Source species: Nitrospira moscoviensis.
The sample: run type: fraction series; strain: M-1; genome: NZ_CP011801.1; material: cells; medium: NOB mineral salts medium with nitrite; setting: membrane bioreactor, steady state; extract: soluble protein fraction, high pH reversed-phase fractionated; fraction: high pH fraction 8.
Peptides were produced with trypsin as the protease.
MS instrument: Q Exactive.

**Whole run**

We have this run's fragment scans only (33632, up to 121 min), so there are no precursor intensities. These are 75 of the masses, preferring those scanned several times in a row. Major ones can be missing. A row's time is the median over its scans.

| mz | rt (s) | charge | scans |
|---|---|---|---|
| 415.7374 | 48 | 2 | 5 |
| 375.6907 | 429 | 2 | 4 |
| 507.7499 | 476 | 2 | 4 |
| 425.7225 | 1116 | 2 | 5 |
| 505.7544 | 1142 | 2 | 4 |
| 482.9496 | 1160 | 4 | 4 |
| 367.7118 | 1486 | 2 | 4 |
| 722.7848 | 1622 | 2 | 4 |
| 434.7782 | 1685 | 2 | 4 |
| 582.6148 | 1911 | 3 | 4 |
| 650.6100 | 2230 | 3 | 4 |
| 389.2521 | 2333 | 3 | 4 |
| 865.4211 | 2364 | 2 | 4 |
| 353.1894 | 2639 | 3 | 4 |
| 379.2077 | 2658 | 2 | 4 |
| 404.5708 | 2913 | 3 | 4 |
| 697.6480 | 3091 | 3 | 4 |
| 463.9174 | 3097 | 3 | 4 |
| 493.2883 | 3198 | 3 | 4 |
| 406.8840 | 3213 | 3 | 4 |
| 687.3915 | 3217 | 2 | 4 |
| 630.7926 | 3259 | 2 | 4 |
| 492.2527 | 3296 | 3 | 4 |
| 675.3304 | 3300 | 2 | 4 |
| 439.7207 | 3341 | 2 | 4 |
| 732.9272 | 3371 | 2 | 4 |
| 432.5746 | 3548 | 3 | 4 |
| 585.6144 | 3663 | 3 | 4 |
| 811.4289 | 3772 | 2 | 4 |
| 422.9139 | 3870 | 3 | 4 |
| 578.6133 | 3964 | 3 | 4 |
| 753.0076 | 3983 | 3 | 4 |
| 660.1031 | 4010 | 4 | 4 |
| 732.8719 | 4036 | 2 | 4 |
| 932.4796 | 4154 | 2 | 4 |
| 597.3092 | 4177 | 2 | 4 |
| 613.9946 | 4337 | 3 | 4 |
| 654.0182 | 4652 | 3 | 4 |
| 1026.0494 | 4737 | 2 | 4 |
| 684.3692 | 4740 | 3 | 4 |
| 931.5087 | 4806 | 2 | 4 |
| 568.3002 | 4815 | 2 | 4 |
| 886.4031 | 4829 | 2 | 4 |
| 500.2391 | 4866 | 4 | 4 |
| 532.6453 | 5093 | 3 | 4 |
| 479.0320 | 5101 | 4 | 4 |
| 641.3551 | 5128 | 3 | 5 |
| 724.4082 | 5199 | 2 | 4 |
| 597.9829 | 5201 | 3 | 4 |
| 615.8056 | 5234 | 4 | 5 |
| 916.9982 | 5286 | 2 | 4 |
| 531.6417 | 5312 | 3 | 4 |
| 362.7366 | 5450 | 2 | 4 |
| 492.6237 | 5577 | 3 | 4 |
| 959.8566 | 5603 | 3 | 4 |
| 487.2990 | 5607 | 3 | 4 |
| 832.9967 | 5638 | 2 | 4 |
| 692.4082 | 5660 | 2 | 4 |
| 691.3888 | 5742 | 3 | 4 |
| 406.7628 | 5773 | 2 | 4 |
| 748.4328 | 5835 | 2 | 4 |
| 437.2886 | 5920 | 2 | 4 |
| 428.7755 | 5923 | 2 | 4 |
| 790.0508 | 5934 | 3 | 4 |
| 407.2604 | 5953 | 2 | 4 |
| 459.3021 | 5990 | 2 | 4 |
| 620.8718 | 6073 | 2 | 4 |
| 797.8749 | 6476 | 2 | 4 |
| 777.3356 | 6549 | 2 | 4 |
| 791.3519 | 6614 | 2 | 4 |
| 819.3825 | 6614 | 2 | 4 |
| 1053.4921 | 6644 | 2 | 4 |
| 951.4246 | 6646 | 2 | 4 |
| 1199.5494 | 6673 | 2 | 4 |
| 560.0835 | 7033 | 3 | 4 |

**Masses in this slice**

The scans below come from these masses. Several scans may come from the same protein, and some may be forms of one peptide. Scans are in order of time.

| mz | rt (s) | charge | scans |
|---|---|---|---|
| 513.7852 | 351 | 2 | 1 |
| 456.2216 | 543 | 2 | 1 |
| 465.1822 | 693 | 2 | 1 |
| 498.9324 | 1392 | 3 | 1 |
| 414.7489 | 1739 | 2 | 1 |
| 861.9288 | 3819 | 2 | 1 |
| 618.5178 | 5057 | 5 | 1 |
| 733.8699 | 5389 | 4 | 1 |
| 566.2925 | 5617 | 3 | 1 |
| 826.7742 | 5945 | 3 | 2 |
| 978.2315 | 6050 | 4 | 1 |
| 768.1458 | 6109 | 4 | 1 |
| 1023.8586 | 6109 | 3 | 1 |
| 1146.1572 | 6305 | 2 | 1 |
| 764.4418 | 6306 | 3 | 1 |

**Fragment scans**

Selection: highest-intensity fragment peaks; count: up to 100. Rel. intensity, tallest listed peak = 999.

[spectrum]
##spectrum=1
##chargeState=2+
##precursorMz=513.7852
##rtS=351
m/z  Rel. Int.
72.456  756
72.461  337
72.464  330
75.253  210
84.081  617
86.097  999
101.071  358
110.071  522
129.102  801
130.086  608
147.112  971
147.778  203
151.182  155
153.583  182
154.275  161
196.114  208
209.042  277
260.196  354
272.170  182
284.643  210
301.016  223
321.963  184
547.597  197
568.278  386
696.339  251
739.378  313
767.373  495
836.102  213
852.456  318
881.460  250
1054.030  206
Matches:
1) RNAPEQALK: secure, 98%
Interpreted peaks:
ion	m/z
imm. K-NH3	84.081
imm. L/I	86.097
imm. Q	101.071
y1-H2O	129.102
y1-NH3	130.086
y1	147.112
y2	260.196
b5^2+	284.643
b5	568.278
b6	696.339
a7	739.378
b7	767.373
y8-H2O	852.456

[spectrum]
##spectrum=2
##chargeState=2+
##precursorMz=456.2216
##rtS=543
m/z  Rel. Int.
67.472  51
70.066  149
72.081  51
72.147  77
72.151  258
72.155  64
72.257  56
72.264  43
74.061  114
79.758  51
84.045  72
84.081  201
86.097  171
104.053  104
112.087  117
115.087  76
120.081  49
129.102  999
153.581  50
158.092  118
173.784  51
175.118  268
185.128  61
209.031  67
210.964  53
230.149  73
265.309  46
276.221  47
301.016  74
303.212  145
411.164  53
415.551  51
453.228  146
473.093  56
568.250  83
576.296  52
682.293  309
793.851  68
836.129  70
Matches:
1) TKNDMFR: secure, 99%
Interpreted peaks:
ion	m/z
a1	74.061
imm. K-NH3	84.081
imm. M	104.053
imm. R-NH3	112.087
imm. F	120.081
y1-NH3	158.092
y1	175.118
b2	230.149
y3	453.228
y4	568.250
y5	682.293

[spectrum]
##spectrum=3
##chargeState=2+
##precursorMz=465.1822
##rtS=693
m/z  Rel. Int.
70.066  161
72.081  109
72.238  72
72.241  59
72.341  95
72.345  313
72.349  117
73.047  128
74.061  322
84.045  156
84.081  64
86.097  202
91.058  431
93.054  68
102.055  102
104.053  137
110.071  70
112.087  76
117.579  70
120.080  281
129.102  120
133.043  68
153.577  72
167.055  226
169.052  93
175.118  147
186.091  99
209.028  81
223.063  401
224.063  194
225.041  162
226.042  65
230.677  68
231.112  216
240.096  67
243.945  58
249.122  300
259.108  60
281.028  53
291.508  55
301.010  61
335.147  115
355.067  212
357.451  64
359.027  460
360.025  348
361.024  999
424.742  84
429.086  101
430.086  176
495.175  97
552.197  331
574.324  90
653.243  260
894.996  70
Matches:
1) EFTGC(+57.02)C(+57.02)R: secure, 99%
Interpreted peaks:
ion	m/z
imm. T	74.061
imm. E-H2O	84.045
a1	102.055
imm. R-NH3	112.087
imm. F	120.080
imm. C(cam)	133.043
y1	175.118
a2	249.122
b2-H2O	259.108
y2	335.147
y3	495.175
y4	552.197
y5	653.243

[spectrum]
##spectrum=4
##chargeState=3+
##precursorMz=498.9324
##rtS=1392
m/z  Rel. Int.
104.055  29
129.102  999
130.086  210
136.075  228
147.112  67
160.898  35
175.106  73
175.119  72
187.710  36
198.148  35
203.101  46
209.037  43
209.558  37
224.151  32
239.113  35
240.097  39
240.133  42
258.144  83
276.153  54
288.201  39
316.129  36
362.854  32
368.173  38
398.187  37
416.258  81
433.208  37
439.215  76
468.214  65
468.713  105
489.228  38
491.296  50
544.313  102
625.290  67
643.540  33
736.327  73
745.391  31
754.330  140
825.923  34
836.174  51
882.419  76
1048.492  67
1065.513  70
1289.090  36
Matches:
1) TTVKTEYQQQLR: secure, 99%
Interpreted peaks:
ion	m/z
imm. Y	136.075
a2	175.106
y1	175.119
b2	203.101
y2	288.201
y3	416.258
y4	544.313
y8-NH3	1048.492
y8	1065.513

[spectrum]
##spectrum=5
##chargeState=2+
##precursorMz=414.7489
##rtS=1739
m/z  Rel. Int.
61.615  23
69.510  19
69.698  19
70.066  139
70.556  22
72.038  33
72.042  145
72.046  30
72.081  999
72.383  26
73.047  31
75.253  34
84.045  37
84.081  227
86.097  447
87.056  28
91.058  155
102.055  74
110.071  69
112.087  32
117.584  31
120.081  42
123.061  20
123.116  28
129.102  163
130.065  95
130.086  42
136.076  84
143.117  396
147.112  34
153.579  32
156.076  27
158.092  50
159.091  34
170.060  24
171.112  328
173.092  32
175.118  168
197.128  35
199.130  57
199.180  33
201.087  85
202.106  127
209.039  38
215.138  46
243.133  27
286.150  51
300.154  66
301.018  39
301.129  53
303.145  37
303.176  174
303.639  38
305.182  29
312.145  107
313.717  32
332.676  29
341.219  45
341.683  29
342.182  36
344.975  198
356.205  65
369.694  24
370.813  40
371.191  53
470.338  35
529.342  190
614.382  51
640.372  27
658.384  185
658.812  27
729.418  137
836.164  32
Matches:
1) VAELLGAR: secure, 99%
Interpreted peaks:
ion	m/z
imm. V	72.081
imm. E-H2O	84.045
imm. L/I	86.097
imm. E	102.055
imm. R-NH3	112.087
a2	143.117
y1-NH3	158.092
b2	171.112
AE-CO internal	173.092
y1	175.118
AE internal	201.087
EL-CO internal	215.138
EL internal	243.133
y3-NH3	286.150
b3	300.154
y3	303.176
y5	529.342
y6-H2O	640.372
y6	658.384
y7	729.418

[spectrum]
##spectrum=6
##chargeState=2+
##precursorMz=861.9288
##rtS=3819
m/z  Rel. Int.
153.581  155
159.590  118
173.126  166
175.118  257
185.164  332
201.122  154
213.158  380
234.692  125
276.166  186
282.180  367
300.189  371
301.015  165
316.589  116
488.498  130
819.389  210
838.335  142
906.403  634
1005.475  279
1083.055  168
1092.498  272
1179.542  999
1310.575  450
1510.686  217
Matches:
1) LVSLMSSVSGEEVETR: secure, 99%
Interpreted peaks:
ion	m/z
SL-CO internal	173.126
y1	175.118
a2	185.164
SL internal	201.122
b2	213.158
y2	276.166
b3-H2O	282.180
b3	300.189
y7	819.389
y8	906.403
y9	1005.475
y10	1092.498
y11	1179.542
y12	1310.575
y14	1510.686

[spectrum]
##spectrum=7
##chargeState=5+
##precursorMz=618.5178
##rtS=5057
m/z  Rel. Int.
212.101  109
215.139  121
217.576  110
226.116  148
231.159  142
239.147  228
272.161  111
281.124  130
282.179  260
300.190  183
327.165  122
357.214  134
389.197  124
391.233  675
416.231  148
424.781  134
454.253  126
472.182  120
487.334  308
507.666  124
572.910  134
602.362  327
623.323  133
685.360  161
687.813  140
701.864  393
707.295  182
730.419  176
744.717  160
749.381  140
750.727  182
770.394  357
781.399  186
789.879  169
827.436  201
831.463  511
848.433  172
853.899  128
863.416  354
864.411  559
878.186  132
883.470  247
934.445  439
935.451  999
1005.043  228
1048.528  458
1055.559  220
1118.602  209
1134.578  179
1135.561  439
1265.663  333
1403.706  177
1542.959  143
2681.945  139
Matches:
1) AQESGFSIGTTGSVLIHHFGMVTQDAIKR as its M+1 isotope: probable, 90%
Interpreted peaks:
ion	m/z
IGT internal	272.161
SVL-H2O internal	282.179
SVL internal	300.190
GSVL internal	357.214
y7^2+	416.231
y4	487.334
y5	602.362
y12^2+	701.864
b7	707.295
y6	730.419
y13^2+	770.394
y7	831.463
y15^2+	883.470
y18^2+	1005.043
y19^2+	1055.559
y10	1118.602
y21^2+	1134.578
y11	1265.663

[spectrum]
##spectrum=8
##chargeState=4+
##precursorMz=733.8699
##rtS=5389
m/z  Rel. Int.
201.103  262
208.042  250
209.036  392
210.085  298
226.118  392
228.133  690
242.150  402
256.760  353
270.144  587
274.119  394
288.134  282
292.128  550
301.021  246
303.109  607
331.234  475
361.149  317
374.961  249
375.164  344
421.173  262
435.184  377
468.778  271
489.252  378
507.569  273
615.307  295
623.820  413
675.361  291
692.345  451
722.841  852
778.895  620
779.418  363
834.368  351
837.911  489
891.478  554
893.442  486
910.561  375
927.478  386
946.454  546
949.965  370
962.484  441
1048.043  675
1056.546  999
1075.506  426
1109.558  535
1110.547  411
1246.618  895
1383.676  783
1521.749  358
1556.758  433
Matches:
1) AQESGFSIGTTGSVLIHHFGMVTQDAIK as its M+1 isotope: probable, 90%
Interpreted peaks:
ion	m/z
SGF-H2O internal	274.119
GMV internal	288.134
SGF internal	292.128
y3	331.234
y11-NH3^2+	615.307
y11^2+	623.820
y6	675.361
y12^2+	692.345
y9	962.484
y20-NH3^2+	1048.043
y20^2+	1056.546
y10	1109.558
y11	1246.618
y12	1383.676

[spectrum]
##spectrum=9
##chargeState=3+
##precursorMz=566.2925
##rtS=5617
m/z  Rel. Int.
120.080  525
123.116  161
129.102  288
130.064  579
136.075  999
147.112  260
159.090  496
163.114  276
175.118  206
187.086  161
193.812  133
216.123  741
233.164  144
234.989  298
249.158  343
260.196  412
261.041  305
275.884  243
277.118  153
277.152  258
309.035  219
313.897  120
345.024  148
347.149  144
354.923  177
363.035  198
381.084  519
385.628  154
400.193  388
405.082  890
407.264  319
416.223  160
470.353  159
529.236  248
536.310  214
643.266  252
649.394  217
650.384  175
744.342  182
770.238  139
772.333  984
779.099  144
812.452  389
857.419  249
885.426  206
Matches:
1) RQDEWGIYLEFLK: secure, 99%
Interpreted peaks:
ion	m/z
imm. F	120.080
y1-H2O	129.102
imm. Y	136.075
y1	147.112
imm. W	159.090
IY-CO internal	249.158
y2	260.196
EF internal	277.118
IY internal	277.152
b3	400.193
y3	407.264
b4	529.236
y4	536.310
y5	649.394
a6	744.342
b6	772.333
y6	812.452
a7	857.419
b7	885.426

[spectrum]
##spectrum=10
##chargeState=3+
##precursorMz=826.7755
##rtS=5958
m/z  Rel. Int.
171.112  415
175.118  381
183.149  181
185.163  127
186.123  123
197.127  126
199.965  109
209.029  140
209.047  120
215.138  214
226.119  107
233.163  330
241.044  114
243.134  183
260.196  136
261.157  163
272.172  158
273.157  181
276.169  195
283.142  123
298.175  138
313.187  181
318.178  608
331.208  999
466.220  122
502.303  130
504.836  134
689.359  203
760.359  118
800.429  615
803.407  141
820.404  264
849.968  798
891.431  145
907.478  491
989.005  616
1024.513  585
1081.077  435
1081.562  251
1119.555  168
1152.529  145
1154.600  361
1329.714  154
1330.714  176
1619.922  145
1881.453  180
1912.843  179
Matches:
1) AVFLAYDVGGRPLSLVMTAADGVR: secure, 99%
Interpreted peaks:
ion	m/z
b2	171.112
y1	175.118
FL-CO internal	233.163
FL internal	261.157
PLS internal	298.175
b3	318.178
y3	331.208
b5	502.303
y7	689.359
y16^2+	800.429
y8	820.404
y17^2+	849.968
y18^2+	907.478
y19^2+	989.005
y20^2+	1024.513
y21^2+	1081.077
y11	1119.555
y22^2+	1154.600
y13	1329.714
y13 M+1	1330.714

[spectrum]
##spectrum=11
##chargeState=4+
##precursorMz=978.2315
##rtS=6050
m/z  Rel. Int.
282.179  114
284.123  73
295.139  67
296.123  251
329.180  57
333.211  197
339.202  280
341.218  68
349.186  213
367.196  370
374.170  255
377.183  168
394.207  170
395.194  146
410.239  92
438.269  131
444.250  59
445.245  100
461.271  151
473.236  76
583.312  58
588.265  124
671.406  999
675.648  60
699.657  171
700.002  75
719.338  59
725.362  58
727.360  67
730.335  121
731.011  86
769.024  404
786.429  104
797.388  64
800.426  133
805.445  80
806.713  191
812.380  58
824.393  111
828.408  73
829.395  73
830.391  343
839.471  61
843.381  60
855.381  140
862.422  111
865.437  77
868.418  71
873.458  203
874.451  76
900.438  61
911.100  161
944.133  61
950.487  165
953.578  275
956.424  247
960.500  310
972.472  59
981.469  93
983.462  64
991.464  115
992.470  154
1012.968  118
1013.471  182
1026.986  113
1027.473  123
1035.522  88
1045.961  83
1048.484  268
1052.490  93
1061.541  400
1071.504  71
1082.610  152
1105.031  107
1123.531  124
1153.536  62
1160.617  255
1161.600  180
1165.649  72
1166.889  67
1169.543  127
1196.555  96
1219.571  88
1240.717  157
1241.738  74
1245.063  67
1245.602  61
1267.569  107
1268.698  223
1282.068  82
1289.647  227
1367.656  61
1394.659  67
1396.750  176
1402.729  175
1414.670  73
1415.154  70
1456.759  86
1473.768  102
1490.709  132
Matches:
1) QPSVPEFVDAAVATHESYAAHDLALEVTSSDPLQVSK as its M+1 isotope: probable, 90%
Interpreted peaks:
ion	m/z
b3-H2O	295.139
b3-NH3	296.123
y3	333.211
PLQ internal	339.202
LQV internal	341.218
PEF internal	374.170
b4-H2O	394.207
b4-NH3	395.194
PLQV internal	438.269
y4-NH3	444.250
y4	461.271
VPEF internal	473.236
PEFVD internal	588.265
y6	671.406
y7	786.429
y8	873.458
b18-NH3^2+	956.424
y9	960.500
b9-H2O	981.469
b19-H2O^2+	991.464
b20-H2O^2+	1026.986
b20-NH3^2+	1027.473
b10-H2O	1052.490
y10	1061.541
b11-H2O	1123.531
y11	1160.617
b24-H2O^2+	1245.063
y12	1289.647
y13	1402.729
y14-NH3	1456.759
y14	1473.768

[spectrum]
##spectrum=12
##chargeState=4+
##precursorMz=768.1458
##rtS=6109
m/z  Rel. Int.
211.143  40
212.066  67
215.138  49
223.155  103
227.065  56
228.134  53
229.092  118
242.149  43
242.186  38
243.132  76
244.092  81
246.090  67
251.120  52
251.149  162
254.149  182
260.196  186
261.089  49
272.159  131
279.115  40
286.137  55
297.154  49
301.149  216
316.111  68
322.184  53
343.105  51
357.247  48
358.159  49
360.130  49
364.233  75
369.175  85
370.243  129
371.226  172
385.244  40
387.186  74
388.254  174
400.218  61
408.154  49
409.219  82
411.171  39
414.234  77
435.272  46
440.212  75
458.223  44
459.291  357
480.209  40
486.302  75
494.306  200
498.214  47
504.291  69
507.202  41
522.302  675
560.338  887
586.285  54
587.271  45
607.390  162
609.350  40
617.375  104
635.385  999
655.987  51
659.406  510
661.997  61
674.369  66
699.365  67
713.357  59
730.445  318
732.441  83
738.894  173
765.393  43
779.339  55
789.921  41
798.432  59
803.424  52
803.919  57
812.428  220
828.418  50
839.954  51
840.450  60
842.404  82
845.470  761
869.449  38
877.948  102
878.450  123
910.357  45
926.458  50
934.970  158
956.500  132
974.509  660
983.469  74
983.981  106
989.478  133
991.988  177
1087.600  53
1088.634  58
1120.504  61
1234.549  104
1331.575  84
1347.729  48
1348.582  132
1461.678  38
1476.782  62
Matches:
1) LSALHIPIKDQMEFMNNLEDAVTAQLK: secure, 99%
Interpreted peaks:
ion	m/z
IP internal	211.143
LE-CO internal	215.138
LH-CO internal	223.155
NL internal	228.134
NN internal	229.092
QL internal	242.149
y2-H2O	242.186
LE internal	243.132
DQ internal	244.092
MN internal	246.090
FM-CO internal	251.120
LH internal	251.149
b3-H2O	254.149
y2	260.196
ME internal	261.089
b3	272.159
FM internal	279.115
DAV internal	286.137
TAQ internal	301.149
EDA internal	316.111
ALH internal	322.184
a4	357.247
LED internal	358.159
MNN internal	360.130
LHI internal	364.233
y3-H2O	370.243
y3-NH3	371.226
b4	385.244
DAVT internal	387.186
y3	388.254
VTAQ internal	400.218
MEF internal	408.154
SALH internal	409.219
y8-H2O^2+	414.234
ALHI internal	435.272
y4	459.291
a5	494.306
b5-H2O	504.291
FMNN internal	507.202
b5	522.302
y5	560.338
a6	607.390
b6-H2O	617.375
b6	635.385
y6	659.406
b12^2+	674.369
PIKDQM internal	713.357
y7	730.445
b7	732.441
b13^2+	738.894
b14-H2O^2+	803.424
b14-NH3^2+	803.919
b14^2+	812.428
y8	845.470
b15^2+	877.948
b15^2+ M+1	878.450
b16-NH3^2+	926.458
b16^2+	934.970
y9-H2O	956.500
y9	974.509
b17-NH3^2+	983.469
b17^2+	991.988
y10	1087.600
b10	1088.634
b12	1347.729
b13	1476.782

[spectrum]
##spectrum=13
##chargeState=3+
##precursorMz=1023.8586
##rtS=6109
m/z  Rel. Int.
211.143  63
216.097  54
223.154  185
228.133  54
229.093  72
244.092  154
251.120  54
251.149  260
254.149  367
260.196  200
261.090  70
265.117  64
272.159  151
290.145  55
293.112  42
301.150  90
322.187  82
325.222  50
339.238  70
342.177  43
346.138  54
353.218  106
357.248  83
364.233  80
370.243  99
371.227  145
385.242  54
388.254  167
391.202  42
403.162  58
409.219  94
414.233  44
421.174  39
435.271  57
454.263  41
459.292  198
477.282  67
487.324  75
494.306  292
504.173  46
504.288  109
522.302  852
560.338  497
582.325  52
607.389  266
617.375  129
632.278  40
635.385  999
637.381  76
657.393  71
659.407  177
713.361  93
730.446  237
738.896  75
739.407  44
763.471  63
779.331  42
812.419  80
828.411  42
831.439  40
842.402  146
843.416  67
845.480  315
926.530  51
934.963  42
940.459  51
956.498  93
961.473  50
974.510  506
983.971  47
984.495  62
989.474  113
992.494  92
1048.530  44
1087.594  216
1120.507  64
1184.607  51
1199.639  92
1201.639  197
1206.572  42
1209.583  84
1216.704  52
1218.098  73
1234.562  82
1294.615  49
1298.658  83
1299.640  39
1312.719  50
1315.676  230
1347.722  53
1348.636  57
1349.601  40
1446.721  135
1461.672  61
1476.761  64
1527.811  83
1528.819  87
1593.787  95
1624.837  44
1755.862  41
Same neutral mass as scan 12, at another charge and at about the same time. Recurring here: that scan's y3, y4, y5, y6, y7, y8, y9 and y10.
Matches:
1) LSALHIPIKDQMEFMNNLEDAVTAQLK: secure, 99%
Interpreted peaks:
ion	m/z
IP internal	211.143
DQ-CO internal	216.097
LH-CO internal	223.154
NL internal	228.133
NN internal	229.093
DQ internal	244.092
LH internal	251.149
b3-H2O	254.149
y2	260.196
ME internal	261.090
b3	272.159
TAQ internal	301.150
ALH internal	322.187
PIK internal	339.238
NNL internal	342.177
a4	357.248
LHI internal	364.233
y3-H2O	370.243
y3-NH3	371.227
b4	385.242
y3	388.254
SALH internal	409.219
y8-H2O^2+	414.233
ALHI internal	435.271
PIKD internal	454.263
y4	459.292
a5	494.306
DQME internal	504.173
b5-H2O	504.288
b5	522.302
y5	560.338
PIKDQ internal	582.325
a6	607.389
b6-H2O	617.375
b6	635.385
y6	659.407
PIKDQM internal	713.361
y7	730.446
b13^2+	738.896
b14^2+	812.419
y8	845.480
b16^2+	934.963
y9-H2O	956.498
y9	974.510
b18^2+	1048.530
y10	1087.594
y11-NH3	1184.607
y11	1201.639
y21-NH3^2+	1209.583
b11	1216.704
y21^2+	1218.098
y12-NH3	1298.658
y12	1315.676
y13	1446.721
y14	1593.787
Probably co-isolated: EYAGVSQLC(+57.02)LYYIGGILK [z=2] - b2 293.112, y5 487.324, y7 763.471, y8 926.530, y10 1199.639, y11 1312.719, y13 1527.811

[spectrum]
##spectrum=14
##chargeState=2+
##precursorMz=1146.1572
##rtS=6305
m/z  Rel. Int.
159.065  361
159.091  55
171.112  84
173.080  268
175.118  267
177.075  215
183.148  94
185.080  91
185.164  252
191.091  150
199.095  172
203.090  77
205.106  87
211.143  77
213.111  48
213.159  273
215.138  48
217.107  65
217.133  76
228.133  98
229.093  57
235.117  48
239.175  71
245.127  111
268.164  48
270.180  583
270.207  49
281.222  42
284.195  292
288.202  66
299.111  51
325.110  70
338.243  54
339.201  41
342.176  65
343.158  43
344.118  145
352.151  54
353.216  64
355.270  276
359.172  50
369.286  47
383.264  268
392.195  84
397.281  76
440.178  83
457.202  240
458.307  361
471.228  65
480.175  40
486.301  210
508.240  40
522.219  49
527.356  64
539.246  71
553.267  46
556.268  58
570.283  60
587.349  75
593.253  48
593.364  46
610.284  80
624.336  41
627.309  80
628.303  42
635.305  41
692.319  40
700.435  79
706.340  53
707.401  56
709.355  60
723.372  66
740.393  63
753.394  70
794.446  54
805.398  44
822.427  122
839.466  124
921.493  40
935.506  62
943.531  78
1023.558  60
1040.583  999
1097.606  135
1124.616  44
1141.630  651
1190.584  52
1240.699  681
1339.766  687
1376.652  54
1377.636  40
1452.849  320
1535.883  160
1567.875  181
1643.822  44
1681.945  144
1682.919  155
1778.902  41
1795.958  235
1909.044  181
Matches:
1) VIGILNNDIVVTPGWLEGLLR: secure, 99%
Interpreted peaks:
ion	m/z
imm. W	159.091
IG internal	171.112
y1	175.118
a2	185.164
b2	213.159
LN internal	228.133
NN internal	229.093
b3	270.180
IGI internal	284.195
y2	288.202
LNN internal	342.176
NDI internal	343.158
NND internal	344.118
a4	355.270
b4	383.264
IGIL internal	397.281
LNND internal	457.202
y4	458.307
y5	587.349
b6-NH3	593.364
y6	700.435
b7-NH3	707.401
b8-NH3	822.427
b8	839.466
b9-NH3	935.506
y8	943.531
y9-NH3	1023.558
y9	1040.583
y10	1141.630
y11	1240.699
y12	1339.766
y13	1452.849
y14	1567.875
y16	1795.958
y17	1909.044

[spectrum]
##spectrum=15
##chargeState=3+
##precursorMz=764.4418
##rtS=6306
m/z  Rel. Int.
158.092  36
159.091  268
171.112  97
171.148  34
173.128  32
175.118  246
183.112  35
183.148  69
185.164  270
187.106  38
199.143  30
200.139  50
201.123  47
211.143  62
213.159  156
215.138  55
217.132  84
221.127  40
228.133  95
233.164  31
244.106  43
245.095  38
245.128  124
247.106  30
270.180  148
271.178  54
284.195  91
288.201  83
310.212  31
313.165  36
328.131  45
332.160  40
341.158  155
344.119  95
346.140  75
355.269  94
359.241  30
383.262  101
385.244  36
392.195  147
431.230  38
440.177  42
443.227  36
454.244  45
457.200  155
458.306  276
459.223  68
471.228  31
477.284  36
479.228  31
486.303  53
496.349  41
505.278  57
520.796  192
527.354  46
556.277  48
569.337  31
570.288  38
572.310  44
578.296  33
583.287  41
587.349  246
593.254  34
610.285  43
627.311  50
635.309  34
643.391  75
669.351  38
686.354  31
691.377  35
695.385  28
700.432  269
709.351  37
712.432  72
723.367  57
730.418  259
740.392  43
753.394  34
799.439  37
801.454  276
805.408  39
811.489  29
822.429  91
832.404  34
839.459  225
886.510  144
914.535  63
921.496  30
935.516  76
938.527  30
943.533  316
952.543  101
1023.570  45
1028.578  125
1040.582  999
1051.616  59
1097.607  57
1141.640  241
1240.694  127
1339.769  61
The same neutral mass as scan 14, at another charge and at about the same time. The peaks in common include scan 14's y4, y5, y6, y8, y9, y10, y11 and y12.
Matches:
1) VIGILNNDIVVTPGWLEGLLR: secure, 99%
Interpreted peaks:
ion	m/z
y1-NH3	158.092
imm. W	159.091
IG internal	171.112
VV-CO internal	171.148
VT-CO internal	173.128
y1	175.118
VT-H2O internal	183.112
a2	185.164
VV internal	199.143
LN-CO internal	200.139
VT internal	201.123
b2	213.159
LN internal	228.133
GW internal	244.106
b3	270.180
y2-NH3	271.178
IGI internal	284.195
y2	288.201
PGW internal	341.158
NND internal	344.119
a4	355.269
b4	383.262
PGWL internal	454.244
LNND internal	457.200
y4	458.306
b5	496.349
y9^2+	520.796
y5-H2O	569.337
PGWLE internal	583.287
y5	587.349
y6	700.432
b8-NH3	822.429
b8	839.459
y7	886.510
b9-NH3	935.516
y8	943.533
b9	952.543
y9	1040.582
b10	1051.616
y10	1141.640
y11	1240.694
y12	1339.769

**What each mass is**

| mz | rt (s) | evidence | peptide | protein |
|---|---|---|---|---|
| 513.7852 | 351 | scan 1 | RNAPEQALK | Uncharacterized protein (A0A0K2G9I3) |
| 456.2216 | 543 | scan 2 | TKNDMFR | Uncharacterized protein (A0A0K2G9I3) |
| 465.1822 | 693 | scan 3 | EFTGC(+57.02)C(+57.02)R | Glycosyl transferase family 2 (A0A0K2GG31) |
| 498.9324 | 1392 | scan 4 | TTVKTEYQQQLR | Uncharacterized protein (A0A0K2G9I3) |
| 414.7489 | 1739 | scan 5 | VAELLGAR | Uncharacterized protein (A0A0K2G9I3) |
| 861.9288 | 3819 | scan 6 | LVSLMSSVSGEEVETR | Uncharacterized protein (A0A0K2G9I3) |
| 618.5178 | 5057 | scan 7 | AQESGFSIGTTGSVLIHHFGMVTQDAIKR as its M+1 isotope | Glycosyl transferase family 2 (A0A0K2GG31) |
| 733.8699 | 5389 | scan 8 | AQESGFSIGTTGSVLIHHFGMVTQDAIK as its M+1 isotope | Glycosyl transferase family 2 (A0A0K2GG31) |
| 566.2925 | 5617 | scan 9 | RQDEWGIYLEFLK | Uncharacterized protein (A0A0K2G9I3) |
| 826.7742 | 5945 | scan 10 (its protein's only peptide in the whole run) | AVFLAYDVGGRPLSLVMTAADGVR | Putative zinc-finger domain-containing protein (A0A0K2GF19) (rests on one peptide) |
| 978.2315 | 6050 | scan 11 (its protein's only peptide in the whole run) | QPSVPEFVDAAVATHESYAAHDLALEVTSSDPLQVSK as its M+1 isotope | Putative zinc-finger domain-containing protein (A0A0K2GF19) (rests on one peptide) |
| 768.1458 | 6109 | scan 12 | LSALHIPIKDQMEFMNNLEDAVTAQLK | Uncharacterized protein (A0A0K2G9I3) |
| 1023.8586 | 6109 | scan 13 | LSALHIPIKDQMEFMNNLEDAVTAQLK | Uncharacterized protein (A0A0K2G9I3) |
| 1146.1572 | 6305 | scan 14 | VIGILNNDIVVTPGWLEGLLR | Glycosyl transferase family 2 (A0A0K2GG31) |
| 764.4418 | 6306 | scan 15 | VIGILNNDIVVTPGWLEGLLR | Glycosyl transferase family 2 (A0A0K2GG31) |

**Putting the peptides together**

- Scans 1, 2, 4, 5, 6, 9, 12 and 13: 7 peptides of Uncharacterized protein (NITMOv2_1184, A0A0K2G9I3). These scans cover residues 2-13, 32-40, 43-55, 64-90, 134-140, 146-153 and 210-225 of its 277 residues.
- Scans 3, 7, 8, 14 and 15: 4 peptides of Glycosyl transferase family 2 (NITMOv2_3513, A0A0K2GG31). These scans cover residues 84-104, 133-139 and 182-210 of its 267 residues.
- Scans 10 and 11: 2 peptides of Putative zinc-finger domain-containing protein (NITMOv2_3034, A0A0K2GF19). These scans cover residues 102-138 and 173-196 of its 265 residues.